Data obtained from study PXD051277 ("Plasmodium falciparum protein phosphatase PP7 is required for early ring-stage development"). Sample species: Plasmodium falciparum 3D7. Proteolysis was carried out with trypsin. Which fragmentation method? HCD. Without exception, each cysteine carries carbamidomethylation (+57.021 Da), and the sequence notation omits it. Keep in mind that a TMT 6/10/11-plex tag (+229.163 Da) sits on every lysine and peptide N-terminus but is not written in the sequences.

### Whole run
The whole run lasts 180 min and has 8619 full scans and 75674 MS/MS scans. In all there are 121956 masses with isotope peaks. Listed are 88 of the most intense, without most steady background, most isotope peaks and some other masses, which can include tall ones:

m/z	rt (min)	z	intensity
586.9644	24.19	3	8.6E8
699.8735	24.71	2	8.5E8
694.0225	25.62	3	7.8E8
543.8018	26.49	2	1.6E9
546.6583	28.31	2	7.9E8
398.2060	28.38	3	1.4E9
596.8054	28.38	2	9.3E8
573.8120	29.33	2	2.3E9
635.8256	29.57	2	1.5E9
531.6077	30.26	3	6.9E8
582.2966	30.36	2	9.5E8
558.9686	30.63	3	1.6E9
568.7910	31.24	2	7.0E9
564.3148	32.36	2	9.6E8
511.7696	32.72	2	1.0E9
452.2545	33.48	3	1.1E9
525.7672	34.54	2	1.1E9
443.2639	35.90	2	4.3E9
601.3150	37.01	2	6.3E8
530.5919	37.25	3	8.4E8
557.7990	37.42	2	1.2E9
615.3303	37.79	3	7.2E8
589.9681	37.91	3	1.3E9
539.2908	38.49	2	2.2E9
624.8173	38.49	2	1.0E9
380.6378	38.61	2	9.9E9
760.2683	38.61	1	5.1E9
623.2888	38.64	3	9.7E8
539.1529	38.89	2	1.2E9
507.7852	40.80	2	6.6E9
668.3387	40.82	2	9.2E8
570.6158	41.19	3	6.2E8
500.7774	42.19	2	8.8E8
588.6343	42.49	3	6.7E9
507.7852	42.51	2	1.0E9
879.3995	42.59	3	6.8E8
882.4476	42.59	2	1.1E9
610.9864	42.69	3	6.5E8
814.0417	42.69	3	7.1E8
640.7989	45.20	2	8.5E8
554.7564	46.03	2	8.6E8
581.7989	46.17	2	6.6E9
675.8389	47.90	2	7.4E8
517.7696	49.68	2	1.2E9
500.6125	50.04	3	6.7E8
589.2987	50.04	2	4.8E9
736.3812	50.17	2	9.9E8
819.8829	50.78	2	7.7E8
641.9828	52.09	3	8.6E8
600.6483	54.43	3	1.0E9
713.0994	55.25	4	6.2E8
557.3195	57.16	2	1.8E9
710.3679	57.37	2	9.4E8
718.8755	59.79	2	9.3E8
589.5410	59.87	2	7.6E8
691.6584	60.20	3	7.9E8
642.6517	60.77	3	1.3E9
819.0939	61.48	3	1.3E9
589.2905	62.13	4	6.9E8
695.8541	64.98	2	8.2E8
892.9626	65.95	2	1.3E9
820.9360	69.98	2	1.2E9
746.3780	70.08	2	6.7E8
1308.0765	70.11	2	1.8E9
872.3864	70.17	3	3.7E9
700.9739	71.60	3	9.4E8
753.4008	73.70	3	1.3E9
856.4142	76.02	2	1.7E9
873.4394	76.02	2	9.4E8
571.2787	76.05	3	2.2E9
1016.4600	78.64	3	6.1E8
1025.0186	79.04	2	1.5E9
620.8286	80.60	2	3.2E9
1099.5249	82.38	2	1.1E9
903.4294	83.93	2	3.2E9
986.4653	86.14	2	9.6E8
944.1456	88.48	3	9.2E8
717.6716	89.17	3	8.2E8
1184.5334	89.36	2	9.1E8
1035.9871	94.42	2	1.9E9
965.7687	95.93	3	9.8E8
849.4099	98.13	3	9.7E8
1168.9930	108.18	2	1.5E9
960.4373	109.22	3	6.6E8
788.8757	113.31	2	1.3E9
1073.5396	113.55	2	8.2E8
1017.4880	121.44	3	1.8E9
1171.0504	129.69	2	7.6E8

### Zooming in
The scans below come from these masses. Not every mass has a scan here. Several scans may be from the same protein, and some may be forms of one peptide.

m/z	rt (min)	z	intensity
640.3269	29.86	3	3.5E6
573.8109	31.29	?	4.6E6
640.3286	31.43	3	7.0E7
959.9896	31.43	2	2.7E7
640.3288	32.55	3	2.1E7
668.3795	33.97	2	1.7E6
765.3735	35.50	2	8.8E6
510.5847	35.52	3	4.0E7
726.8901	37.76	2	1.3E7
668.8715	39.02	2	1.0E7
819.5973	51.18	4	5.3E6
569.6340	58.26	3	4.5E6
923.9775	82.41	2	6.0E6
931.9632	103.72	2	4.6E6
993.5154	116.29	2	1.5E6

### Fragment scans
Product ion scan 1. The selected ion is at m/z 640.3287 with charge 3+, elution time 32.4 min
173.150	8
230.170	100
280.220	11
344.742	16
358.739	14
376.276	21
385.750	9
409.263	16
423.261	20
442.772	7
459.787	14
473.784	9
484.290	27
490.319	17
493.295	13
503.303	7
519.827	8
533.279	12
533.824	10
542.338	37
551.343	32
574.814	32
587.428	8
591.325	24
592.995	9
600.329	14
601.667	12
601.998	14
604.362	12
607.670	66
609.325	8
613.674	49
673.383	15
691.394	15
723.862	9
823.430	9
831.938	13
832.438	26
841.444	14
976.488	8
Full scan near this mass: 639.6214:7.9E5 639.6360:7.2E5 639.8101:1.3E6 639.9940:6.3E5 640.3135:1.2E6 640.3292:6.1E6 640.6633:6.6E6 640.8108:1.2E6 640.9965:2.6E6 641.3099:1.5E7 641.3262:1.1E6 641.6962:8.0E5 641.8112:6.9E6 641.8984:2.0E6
Candidate: KEETSDS[Phospho]NNK
Confidence: more likely than not, 80%
Could also be: KEETS[Phospho]DSNNK, less likely, 20%
Too few site-determining ions to place the modification firmly.
From: Zinc finger protein, putative (PF3D7_0308100, O77322)
What each peak is (top candidate):
173.150	8	unassigned
230.170	100	tag ion
280.220	11	unassigned
344.742	16	unassigned
358.739	14	b2++
376.276	21	y1
385.750	9	unassigned
409.263	16	unassigned
423.261	20	b3++
442.772	7	unassigned
459.787	14	unassigned
473.784	9	b4++
484.290	27	unassigned
490.319	17	y2
493.295	13	unassigned
503.303	7	unassigned
519.827	8	unassigned
533.279	12	unassigned
533.824	10	unassigned
542.338	37	unassigned
551.343	32	unassigned
574.814	32	b6++
587.428	8	b1
591.325	24	unassigned
592.995	9	unassigned
600.329	14	unassigned
601.667	12	unassigned
601.998	14	unassigned
604.362	12	y3
607.670	66	prec-H3PO4+++
609.325	8	b7-H3PO4++
613.674	49	unassigned
673.383	15	y4-H3PO4
691.394	15	unassigned
723.862	9	unassigned
823.430	9	unassigned
831.938	13	unassigned
832.438	26	unassigned
841.444	14	unassigned
976.488	8	y7-H3PO4

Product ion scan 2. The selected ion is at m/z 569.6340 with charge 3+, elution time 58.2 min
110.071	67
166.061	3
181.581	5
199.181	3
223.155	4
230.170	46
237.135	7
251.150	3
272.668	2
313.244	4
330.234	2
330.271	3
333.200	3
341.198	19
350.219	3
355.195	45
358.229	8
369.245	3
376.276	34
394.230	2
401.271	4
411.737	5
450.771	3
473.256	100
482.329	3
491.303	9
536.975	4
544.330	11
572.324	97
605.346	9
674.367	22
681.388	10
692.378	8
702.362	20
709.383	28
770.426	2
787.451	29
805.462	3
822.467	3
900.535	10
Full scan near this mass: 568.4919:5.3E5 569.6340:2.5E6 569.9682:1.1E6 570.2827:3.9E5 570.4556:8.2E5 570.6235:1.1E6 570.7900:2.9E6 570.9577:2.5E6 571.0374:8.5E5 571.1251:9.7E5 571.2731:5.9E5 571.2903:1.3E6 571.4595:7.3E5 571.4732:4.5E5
Candidate: QDVHLIS[Phospho]NDK
Confidence: almost certain, 99%
From: Zinc finger protein, putative (PF3D7_0308100, O77322)
What each peak is:
110.071	67	immonium H
166.061	3	unassigned
181.581	5	unassigned
199.181	3	unassigned
223.155	4	internal-HL-CO
230.170	46	tag ion
237.135	7	internal-VH
251.150	3	internal-HL
272.668	2	unassigned
313.244	4	unassigned
330.234	2	a1
330.271	3	unassigned
333.200	3	unassigned
341.198	19	unassigned
350.219	3	internal-VHL
355.195	45	b4++
358.229	8	b1
369.245	3	unassigned
376.276	34	y1
394.230	2	y5-H3PO4++
401.271	4	unassigned
411.737	5	b5++
450.771	3	y6-H3PO4++
473.256	100	b2
482.329	3	unassigned
491.303	9	y2
536.975	4	prec-H3PO4+++
544.330	11	a3
572.324	97	b3
605.346	9	y3
674.367	22	y4-H3PO4
681.388	10	a4
692.378	8	unassigned
702.362	20	unassigned
709.383	28	b4
770.426	2	unassigned
787.451	29	y5-H3PO4
805.462	3	unassigned
822.467	3	b5
900.535	10	y6-H3PO4

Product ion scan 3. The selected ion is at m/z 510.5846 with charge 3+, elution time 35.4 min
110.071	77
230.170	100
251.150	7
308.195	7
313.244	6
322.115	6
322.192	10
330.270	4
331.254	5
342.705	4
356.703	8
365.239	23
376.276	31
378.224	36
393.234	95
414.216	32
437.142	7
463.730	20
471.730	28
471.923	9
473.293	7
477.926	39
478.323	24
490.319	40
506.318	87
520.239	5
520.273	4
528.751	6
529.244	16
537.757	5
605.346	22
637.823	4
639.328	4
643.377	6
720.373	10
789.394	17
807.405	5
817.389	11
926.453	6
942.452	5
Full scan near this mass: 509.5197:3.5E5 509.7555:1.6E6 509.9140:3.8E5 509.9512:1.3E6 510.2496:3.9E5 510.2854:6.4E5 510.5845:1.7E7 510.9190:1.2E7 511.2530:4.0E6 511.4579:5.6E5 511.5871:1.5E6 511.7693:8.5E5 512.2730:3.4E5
Candidate: YIHS[Phospho]DDNK
Confidence: almost certain, 99%
From: Uncharacterized protein (PF3D7_0806700, A0A143ZVL6)
What each peak is:
110.071	77	immonium H
230.170	100	tag ion
251.150	7	internal-IH
308.195	7	unassigned
313.244	6	unassigned
322.115	6	unassigned
322.192	10	b3++
330.270	4	unassigned
331.254	5	unassigned
342.705	4	unassigned
356.703	8	b4-H3PO4++
365.239	23	a1
376.276	31	y1
378.224	36	unassigned
393.234	95	b1
414.216	32	b5-H3PO4++
437.142	7	unassigned
463.730	20	y6-H3PO4++
471.730	28	b6-H3PO4++
471.923	9	unassigned
473.293	7	y2-NH3
477.926	39	prec-H3PO4+++
478.323	24	a2
490.319	40	y2
506.318	87	b2
520.239	5	unassigned
520.273	4	y7-H3PO4++
528.751	6	b7-H3PO4++
529.244	16	unassigned
537.757	5	unassigned
605.346	22	y3
637.823	4	unassigned
639.328	4	unassigned
643.377	6	b3
720.373	10	y4
789.394	17	y5-H3PO4
807.405	5	unassigned
817.389	11	unassigned
926.453	6	y6-H3PO4
942.452	5	b6-H3PO4

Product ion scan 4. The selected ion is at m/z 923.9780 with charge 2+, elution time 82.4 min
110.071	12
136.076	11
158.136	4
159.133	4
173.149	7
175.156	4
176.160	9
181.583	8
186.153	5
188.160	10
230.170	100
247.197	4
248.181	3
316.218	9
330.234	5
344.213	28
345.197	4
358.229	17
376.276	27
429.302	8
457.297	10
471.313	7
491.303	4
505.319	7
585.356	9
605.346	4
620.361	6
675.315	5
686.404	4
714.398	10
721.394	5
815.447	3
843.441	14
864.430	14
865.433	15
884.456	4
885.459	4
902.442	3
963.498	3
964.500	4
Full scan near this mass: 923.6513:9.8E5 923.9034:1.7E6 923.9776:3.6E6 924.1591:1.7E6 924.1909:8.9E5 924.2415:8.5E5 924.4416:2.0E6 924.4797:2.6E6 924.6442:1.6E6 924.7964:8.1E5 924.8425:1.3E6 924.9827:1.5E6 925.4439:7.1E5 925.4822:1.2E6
Candidate: NLYEDVYSEEK
Confidence: almost certain, 99%
From: Glideosome-associated protein 50 (GAP50, Q8I2X3)
What each peak is:
110.071	12	unassigned
136.076	11	immonium Y
158.136	4	unassigned
159.133	4	unassigned
173.149	7	unassigned
175.156	4	unassigned
176.160	9	unassigned
181.583	8	unassigned
186.153	5	unassigned
188.160	10	unassigned
230.170	100	tag ion
247.197	4	unassigned
248.181	3	unassigned
316.218	9	a1
330.234	5	unassigned
344.213	28	b1
345.197	4	unassigned
358.229	17	unassigned
376.276	27	y1
429.302	8	a2
457.297	10	b2
471.313	7	unassigned
491.303	4	unassigned
505.319	7	y2
585.356	9	unassigned
605.346	4	unassigned
620.361	6	b3
675.315	5	unassigned
686.404	4	unassigned
714.398	10	unassigned
721.394	5	y4
815.447	3	unassigned
843.441	14	unassigned
864.430	14	b5
865.433	15	b5 M+1
884.456	4	y5
885.459	4	y5 M+1
902.442	3	unassigned
963.498	3	b6
964.500	4	unassigned

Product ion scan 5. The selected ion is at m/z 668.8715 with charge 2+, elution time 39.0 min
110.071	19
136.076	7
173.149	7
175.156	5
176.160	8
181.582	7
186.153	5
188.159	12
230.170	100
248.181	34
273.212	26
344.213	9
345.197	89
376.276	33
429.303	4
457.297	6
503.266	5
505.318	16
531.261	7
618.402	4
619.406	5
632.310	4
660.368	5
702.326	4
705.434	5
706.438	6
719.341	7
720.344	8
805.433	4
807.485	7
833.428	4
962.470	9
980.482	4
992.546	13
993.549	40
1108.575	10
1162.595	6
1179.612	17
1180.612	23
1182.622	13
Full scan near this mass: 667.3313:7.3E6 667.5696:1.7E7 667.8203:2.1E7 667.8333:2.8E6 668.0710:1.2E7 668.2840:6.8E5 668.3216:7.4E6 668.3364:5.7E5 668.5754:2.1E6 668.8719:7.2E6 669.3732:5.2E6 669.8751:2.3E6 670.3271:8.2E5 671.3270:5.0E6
Candidate: N[Deamidated]GETSIEK
Confidence: almost certain, 99%
From: Glideosome-associated protein 50 (GAP50, Q8I2X3)
What each peak is:
110.071	19	unassigned
136.076	7	unassigned
173.149	7	unassigned
175.156	5	unassigned
176.160	8	unassigned
181.582	7	unassigned
186.153	5	unassigned
188.159	12	unassigned
230.170	100	tag ion
248.181	34	unassigned
273.212	26	unassigned
344.213	9	y4-H2O++
345.197	89	b1
376.276	33	y1
429.303	4	unassigned
457.297	6	unassigned
503.266	5	a3
505.318	16	y2
531.261	7	b3
618.402	4	y3
619.406	5	unassigned
632.310	4	b4
660.368	5	unassigned
702.326	4	unassigned
705.434	5	y4
706.438	6	unassigned
719.341	7	b5
720.344	8	unassigned
805.433	4	unassigned
807.485	7	unassigned
833.428	4	unassigned
962.470	9	unassigned
980.482	4	unassigned
992.546	13	y7
993.549	40	unassigned
1108.575	10	unassigned
1162.595	6	unassigned
1179.612	17	unassigned
1180.612	23	unassigned
1182.622	13	unassigned

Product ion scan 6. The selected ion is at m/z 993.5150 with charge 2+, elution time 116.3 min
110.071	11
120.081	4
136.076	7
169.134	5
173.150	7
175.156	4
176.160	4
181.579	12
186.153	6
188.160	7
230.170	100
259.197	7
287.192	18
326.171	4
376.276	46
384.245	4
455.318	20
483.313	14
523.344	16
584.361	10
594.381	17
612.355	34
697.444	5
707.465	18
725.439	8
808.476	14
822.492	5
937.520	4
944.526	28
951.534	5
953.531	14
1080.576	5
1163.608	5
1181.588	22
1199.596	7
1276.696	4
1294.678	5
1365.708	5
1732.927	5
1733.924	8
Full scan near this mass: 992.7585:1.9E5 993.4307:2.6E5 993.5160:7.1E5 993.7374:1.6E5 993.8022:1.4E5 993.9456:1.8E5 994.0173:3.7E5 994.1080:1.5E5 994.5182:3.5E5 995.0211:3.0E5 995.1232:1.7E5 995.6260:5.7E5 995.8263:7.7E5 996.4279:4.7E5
Candidate: GPVELT[Phospho]EEDIAFK
Confidence: almost certain, 99%
From: Translation machinery-associated protein 7, putative (PF3D7_0323000, O97314)
What each peak is:
110.071	11	unassigned
120.081	4	immonium F
136.076	7	unassigned
169.134	5	unassigned
173.150	7	unassigned
175.156	4	unassigned
176.160	4	unassigned
181.579	12	unassigned
186.153	6	unassigned
188.160	7	unassigned
230.170	100	tag ion
259.197	7	a1
287.192	18	b1
326.171	4	internal-PVE
376.276	46	y1
384.245	4	b2
455.318	20	a3
483.313	14	b3
523.344	16	y2
584.361	10	a4
594.381	17	y3
612.355	34	b4
697.444	5	a5
707.465	18	y4
725.439	8	b5
808.476	14	b6-H3PO4
822.492	5	y5
937.520	4	b7-H3PO4
944.526	28	prec-H3PO4++
951.534	5	y6
953.531	14	unassigned
1080.576	5	y7
1163.608	5	y8-H3PO4
1181.588	22	b9-H3PO4
1199.596	7	unassigned
1276.696	4	y9-H3PO4
1294.678	5	b10-H3PO4
1365.708	5	b11-H3PO4
1732.927	5	unassigned
1733.924	8	unassigned

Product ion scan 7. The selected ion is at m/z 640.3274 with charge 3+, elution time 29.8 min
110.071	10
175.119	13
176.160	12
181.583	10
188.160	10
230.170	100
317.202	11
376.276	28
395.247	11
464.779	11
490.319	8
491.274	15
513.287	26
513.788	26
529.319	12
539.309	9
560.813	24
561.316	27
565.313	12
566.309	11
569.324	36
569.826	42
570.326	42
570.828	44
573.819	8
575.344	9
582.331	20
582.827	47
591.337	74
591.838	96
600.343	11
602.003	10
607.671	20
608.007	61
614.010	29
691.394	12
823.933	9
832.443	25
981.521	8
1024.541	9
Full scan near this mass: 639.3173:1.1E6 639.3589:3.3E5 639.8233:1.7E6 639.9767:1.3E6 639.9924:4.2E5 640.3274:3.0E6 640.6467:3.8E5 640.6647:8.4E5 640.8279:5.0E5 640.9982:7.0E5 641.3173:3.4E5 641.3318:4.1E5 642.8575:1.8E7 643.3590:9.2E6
Candidate: KEET[Phospho]SDSNNK
Confidence: more likely than not, 80%
Could also be: KEETS[Phospho]DSNNK, less likely, 10%
Too few site-determining ions to place the modification firmly.
From: Zinc finger protein, putative (PF3D7_0308100, O77322)
What each peak is (top candidate):
110.071	10	unassigned
175.119	13	unassigned
176.160	12	unassigned
181.583	10	unassigned
188.160	10	unassigned
230.170	100	tag ion
317.202	11	unassigned
376.276	28	y1
395.247	11	unassigned
464.779	11	b4-H3PO4++
490.319	8	y2
491.274	15	unassigned
513.287	26	unassigned
513.788	26	unassigned
529.319	12	unassigned
539.309	9	unassigned
560.813	24	unassigned
561.316	27	unassigned
565.313	12	unassigned
566.309	11	unassigned
569.324	36	unassigned
569.826	42	unassigned
570.326	42	unassigned
570.828	44	unassigned
573.819	8	unassigned
575.344	9	unassigned
582.331	20	unassigned
582.827	47	unassigned
591.337	74	unassigned
591.838	96	unassigned
600.343	11	unassigned
602.003	10	unassigned
607.671	20	prec-H3PO4+++
608.007	61	unassigned
614.010	29	unassigned
691.394	12	y4
823.933	9	unassigned
832.443	25	unassigned
981.521	8	unassigned
1024.541	9	unassigned

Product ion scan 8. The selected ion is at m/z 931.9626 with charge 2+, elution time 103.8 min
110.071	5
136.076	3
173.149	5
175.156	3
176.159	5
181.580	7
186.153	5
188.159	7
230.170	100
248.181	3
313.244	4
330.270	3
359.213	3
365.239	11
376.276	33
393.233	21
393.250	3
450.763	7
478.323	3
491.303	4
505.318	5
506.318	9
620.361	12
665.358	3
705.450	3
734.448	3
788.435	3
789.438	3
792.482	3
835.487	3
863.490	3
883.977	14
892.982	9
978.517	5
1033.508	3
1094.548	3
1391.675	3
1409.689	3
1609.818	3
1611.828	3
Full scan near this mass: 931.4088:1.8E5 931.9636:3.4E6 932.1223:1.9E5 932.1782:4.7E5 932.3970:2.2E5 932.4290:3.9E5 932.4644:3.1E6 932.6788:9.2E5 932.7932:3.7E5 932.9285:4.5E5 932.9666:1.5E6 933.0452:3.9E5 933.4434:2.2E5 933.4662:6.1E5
Candidate: YINIEDDS[Phospho]IDK
Confidence: almost certain, 99%
From: Uncharacterized protein (PF3D7_0806700, A0A143ZVL6)
What each peak is:
110.071	5	unassigned
136.076	3	immonium Y
173.149	5	unassigned
175.156	3	unassigned
176.159	5	unassigned
181.580	7	unassigned
186.153	5	unassigned
188.159	7	unassigned
230.170	100	tag ion
248.181	3	unassigned
313.244	4	unassigned
330.270	3	unassigned
359.213	3	unassigned
365.239	11	a1
376.276	33	y1
393.233	21	b1
393.250	3	unassigned
450.763	7	unassigned
478.323	3	a2
491.303	4	y2
505.318	5	unassigned
506.318	9	b2
620.361	12	b3
665.358	3	unassigned
705.450	3	unassigned
734.448	3	unassigned
788.435	3	y5-H3PO4
789.438	3	unassigned
792.482	3	unassigned
835.487	3	unassigned
863.490	3	unassigned
883.977	14	unassigned
892.982	9	unassigned
978.517	5	unassigned
1033.508	3	unassigned
1094.548	3	unassigned
1391.675	3	unassigned
1409.689	3	unassigned
1609.818	3	unassigned
1611.828	3	unassigned

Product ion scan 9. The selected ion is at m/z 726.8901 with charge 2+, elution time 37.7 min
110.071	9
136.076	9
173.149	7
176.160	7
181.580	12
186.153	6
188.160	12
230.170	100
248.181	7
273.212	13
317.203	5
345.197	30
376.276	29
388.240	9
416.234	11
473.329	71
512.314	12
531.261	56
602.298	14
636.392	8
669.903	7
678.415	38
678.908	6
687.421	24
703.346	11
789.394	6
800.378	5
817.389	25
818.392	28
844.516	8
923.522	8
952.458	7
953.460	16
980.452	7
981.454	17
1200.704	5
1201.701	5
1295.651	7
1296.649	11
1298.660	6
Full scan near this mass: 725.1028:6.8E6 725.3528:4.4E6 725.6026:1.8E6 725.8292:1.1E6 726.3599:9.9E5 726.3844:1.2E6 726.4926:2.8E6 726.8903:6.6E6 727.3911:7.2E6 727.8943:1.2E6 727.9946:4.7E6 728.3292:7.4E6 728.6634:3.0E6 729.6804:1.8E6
Candidate: DADATNYPK
Confidence: almost certain, 99%
From: Glideosome-associated protein 50 (GAP50, Q8I2X3)
What each peak is:
110.071	9	unassigned
136.076	9	immonium Y
173.149	7	unassigned
176.160	7	unassigned
181.580	12	unassigned
186.153	6	unassigned
188.160	12	unassigned
230.170	100	tag ion
248.181	7	unassigned
273.212	13	unassigned
317.203	5	a1
345.197	30	b1
376.276	29	y1
388.240	9	a2
416.234	11	b2
473.329	71	y2
512.314	12	unassigned
531.261	56	b3
602.298	14	b4
636.392	8	y3
669.903	7	unassigned
678.415	38	unassigned
678.908	6	unassigned
687.421	24	unassigned
703.346	11	b5
789.394	6	a6
800.378	5	unassigned
817.389	25	b6
818.392	28	unassigned
844.516	8	unassigned
923.522	8	unassigned
952.458	7	a7
953.460	16	unassigned
980.452	7	b7
981.454	17	unassigned
1200.704	5	unassigned
1201.701	5	unassigned
1295.651	7	unassigned
1296.649	11	unassigned
1298.660	6	unassigned

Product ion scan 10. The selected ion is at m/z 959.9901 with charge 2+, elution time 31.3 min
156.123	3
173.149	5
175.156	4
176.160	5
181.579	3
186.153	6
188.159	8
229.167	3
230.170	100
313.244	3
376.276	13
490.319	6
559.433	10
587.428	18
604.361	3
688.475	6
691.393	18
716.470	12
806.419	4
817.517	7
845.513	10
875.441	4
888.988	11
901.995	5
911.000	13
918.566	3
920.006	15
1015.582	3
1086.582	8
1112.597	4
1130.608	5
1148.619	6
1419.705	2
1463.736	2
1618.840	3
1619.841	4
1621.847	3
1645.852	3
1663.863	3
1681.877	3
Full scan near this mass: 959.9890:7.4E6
Candidate: KEETS[Phospho]DSNNK
Confidence: highly likely, 85%
Could also be: KEET[Phospho]SDSNNK, less likely, 15%
Too few site-determining ions to place the modification firmly.
From: Zinc finger protein, putative (PF3D7_0308100, O77322)
What each peak is (top candidate):
156.123	3	unassigned
173.149	5	unassigned
175.156	4	unassigned
176.160	5	unassigned
181.579	3	unassigned
186.153	6	unassigned
188.159	8	unassigned
229.167	3	unassigned
230.170	100	tag ion
313.244	3	unassigned
376.276	13	y1
490.319	6	y2
559.433	10	a1
587.428	18	b1
604.361	3	y3
688.475	6	a2
691.393	18	y4
716.470	12	b2
806.419	4	y5
817.517	7	a3
845.513	10	b3
875.441	4	y6-H3PO4
888.988	11	unassigned
901.995	5	unassigned
911.000	13	prec-H3PO4++
918.566	3	unassigned
920.006	15	unassigned
1015.582	3	b5-H3PO4
1086.582	8	unassigned
1112.597	4	unassigned
1130.608	5	b6-H3PO4
1148.619	6	unassigned
1419.705	2	unassigned
1463.736	2	unassigned
1618.840	3	unassigned
1619.841	4	unassigned
1621.847	3	unassigned
1645.852	3	unassigned
1663.863	3	unassigned
1681.877	3	unassigned

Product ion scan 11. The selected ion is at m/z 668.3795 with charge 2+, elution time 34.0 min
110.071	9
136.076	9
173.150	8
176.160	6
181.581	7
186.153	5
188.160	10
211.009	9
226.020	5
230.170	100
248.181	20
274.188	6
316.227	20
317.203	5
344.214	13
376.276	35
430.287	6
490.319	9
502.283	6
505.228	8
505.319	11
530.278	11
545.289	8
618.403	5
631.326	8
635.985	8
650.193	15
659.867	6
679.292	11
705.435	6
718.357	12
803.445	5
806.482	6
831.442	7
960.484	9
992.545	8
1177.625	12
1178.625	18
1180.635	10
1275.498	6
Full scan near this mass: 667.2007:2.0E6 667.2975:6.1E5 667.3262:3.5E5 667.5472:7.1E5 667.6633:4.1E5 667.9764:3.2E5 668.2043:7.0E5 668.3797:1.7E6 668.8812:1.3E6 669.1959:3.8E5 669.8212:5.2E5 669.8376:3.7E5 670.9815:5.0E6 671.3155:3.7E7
Against scan 5, the neutral mass is about 0.98 Da lighter. Recurring here: that scan's y1, y2, y3, y4 and y7. Shifted by that mass: that scan's b1 to 344.214, b3 to 530.278, b4 to 631.326, b5 to 718.357.
Candidate: NGETSIEK
Confidence: almost certain, 99%
From: Glideosome-associated protein 50 (GAP50, Q8I2X3)
What each peak is:
110.071	9	unassigned
136.076	9	unassigned
173.150	8	unassigned
176.160	6	unassigned
181.581	7	unassigned
186.153	5	unassigned
188.160	10	unassigned
211.009	9	unassigned
226.020	5	unassigned
230.170	100	tag ion
248.181	20	unassigned
274.188	6	unassigned
316.227	20	unassigned
317.203	5	unassigned
344.214	13	b1
376.276	35	y1
430.287	6	unassigned
490.319	9	unassigned
502.283	6	a3
505.228	8	unassigned
505.319	11	y2
530.278	11	b3
545.289	8	unassigned
618.403	5	y3
631.326	8	b4
635.985	8	unassigned
650.193	15	unassigned
659.867	6	prec-NH3++
679.292	11	unassigned
705.435	6	y4
718.357	12	b5
803.445	5	a6
806.482	6	y5
831.442	7	b6
960.484	9	b7
992.545	8	y7
1177.625	12	unassigned
1178.625	18	unassigned
1180.635	10	unassigned
1275.498	6	unassigned

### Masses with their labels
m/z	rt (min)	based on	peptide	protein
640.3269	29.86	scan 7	KEET[Phospho]SDSNNK (site uncertain)	Zinc finger protein, putative (O77322)
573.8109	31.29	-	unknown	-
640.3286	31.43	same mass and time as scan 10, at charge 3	KEETS[Phospho]DSNNK (site uncertain)	Zinc finger protein, putative (O77322)
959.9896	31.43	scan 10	KEETS[Phospho]DSNNK (site uncertain)	Zinc finger protein, putative (O77322)
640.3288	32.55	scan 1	KEETSDS[Phospho]NNK (site uncertain)	Zinc finger protein, putative (O77322)
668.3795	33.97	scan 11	NGETSIEK	GAP50
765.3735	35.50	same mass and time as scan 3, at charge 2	YIHS[Phospho]DDNK	Uncharacterized protein (A0A143ZVL6)
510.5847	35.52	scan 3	YIHS[Phospho]DDNK	Uncharacterized protein (A0A143ZVL6)
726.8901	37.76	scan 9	DADATNYPK	GAP50
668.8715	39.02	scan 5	N[Deamidated]GETSIEK	GAP50
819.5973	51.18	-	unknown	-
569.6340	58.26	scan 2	QDVHLIS[Phospho]NDK	Zinc finger protein, putative (O77322)
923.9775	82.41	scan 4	NLYEDVYSEEK	GAP50
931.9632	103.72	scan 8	YINIEDDS[Phospho]IDK	Uncharacterized protein (A0A143ZVL6)
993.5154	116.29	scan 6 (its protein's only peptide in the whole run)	GPVELT[Phospho]EEDIAFK	Translation machinery-associated protein 7, putative (O97314) (rests on one peptide)

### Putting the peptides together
- Scans 1, 2, 7 and 10: 2 peptides of Zinc finger protein, putative (PF3D7_0308100, O77322). These scans cover residues 390-399 and 647-656 of its 1711 residues.
- Scans 3 and 8: 2 peptides of Uncharacterized protein (PF3D7_0806700, A0A143ZVL6). These scans cover residues 53-60 and 1863-1873 of its 2572 residues.
- Scans 4, 5, 9 and 11: 3 peptides of Glideosome-associated protein 50 (GAP50, Q8I2X3). These scans cover residues 82-92 and 127-143 of its 396 residues.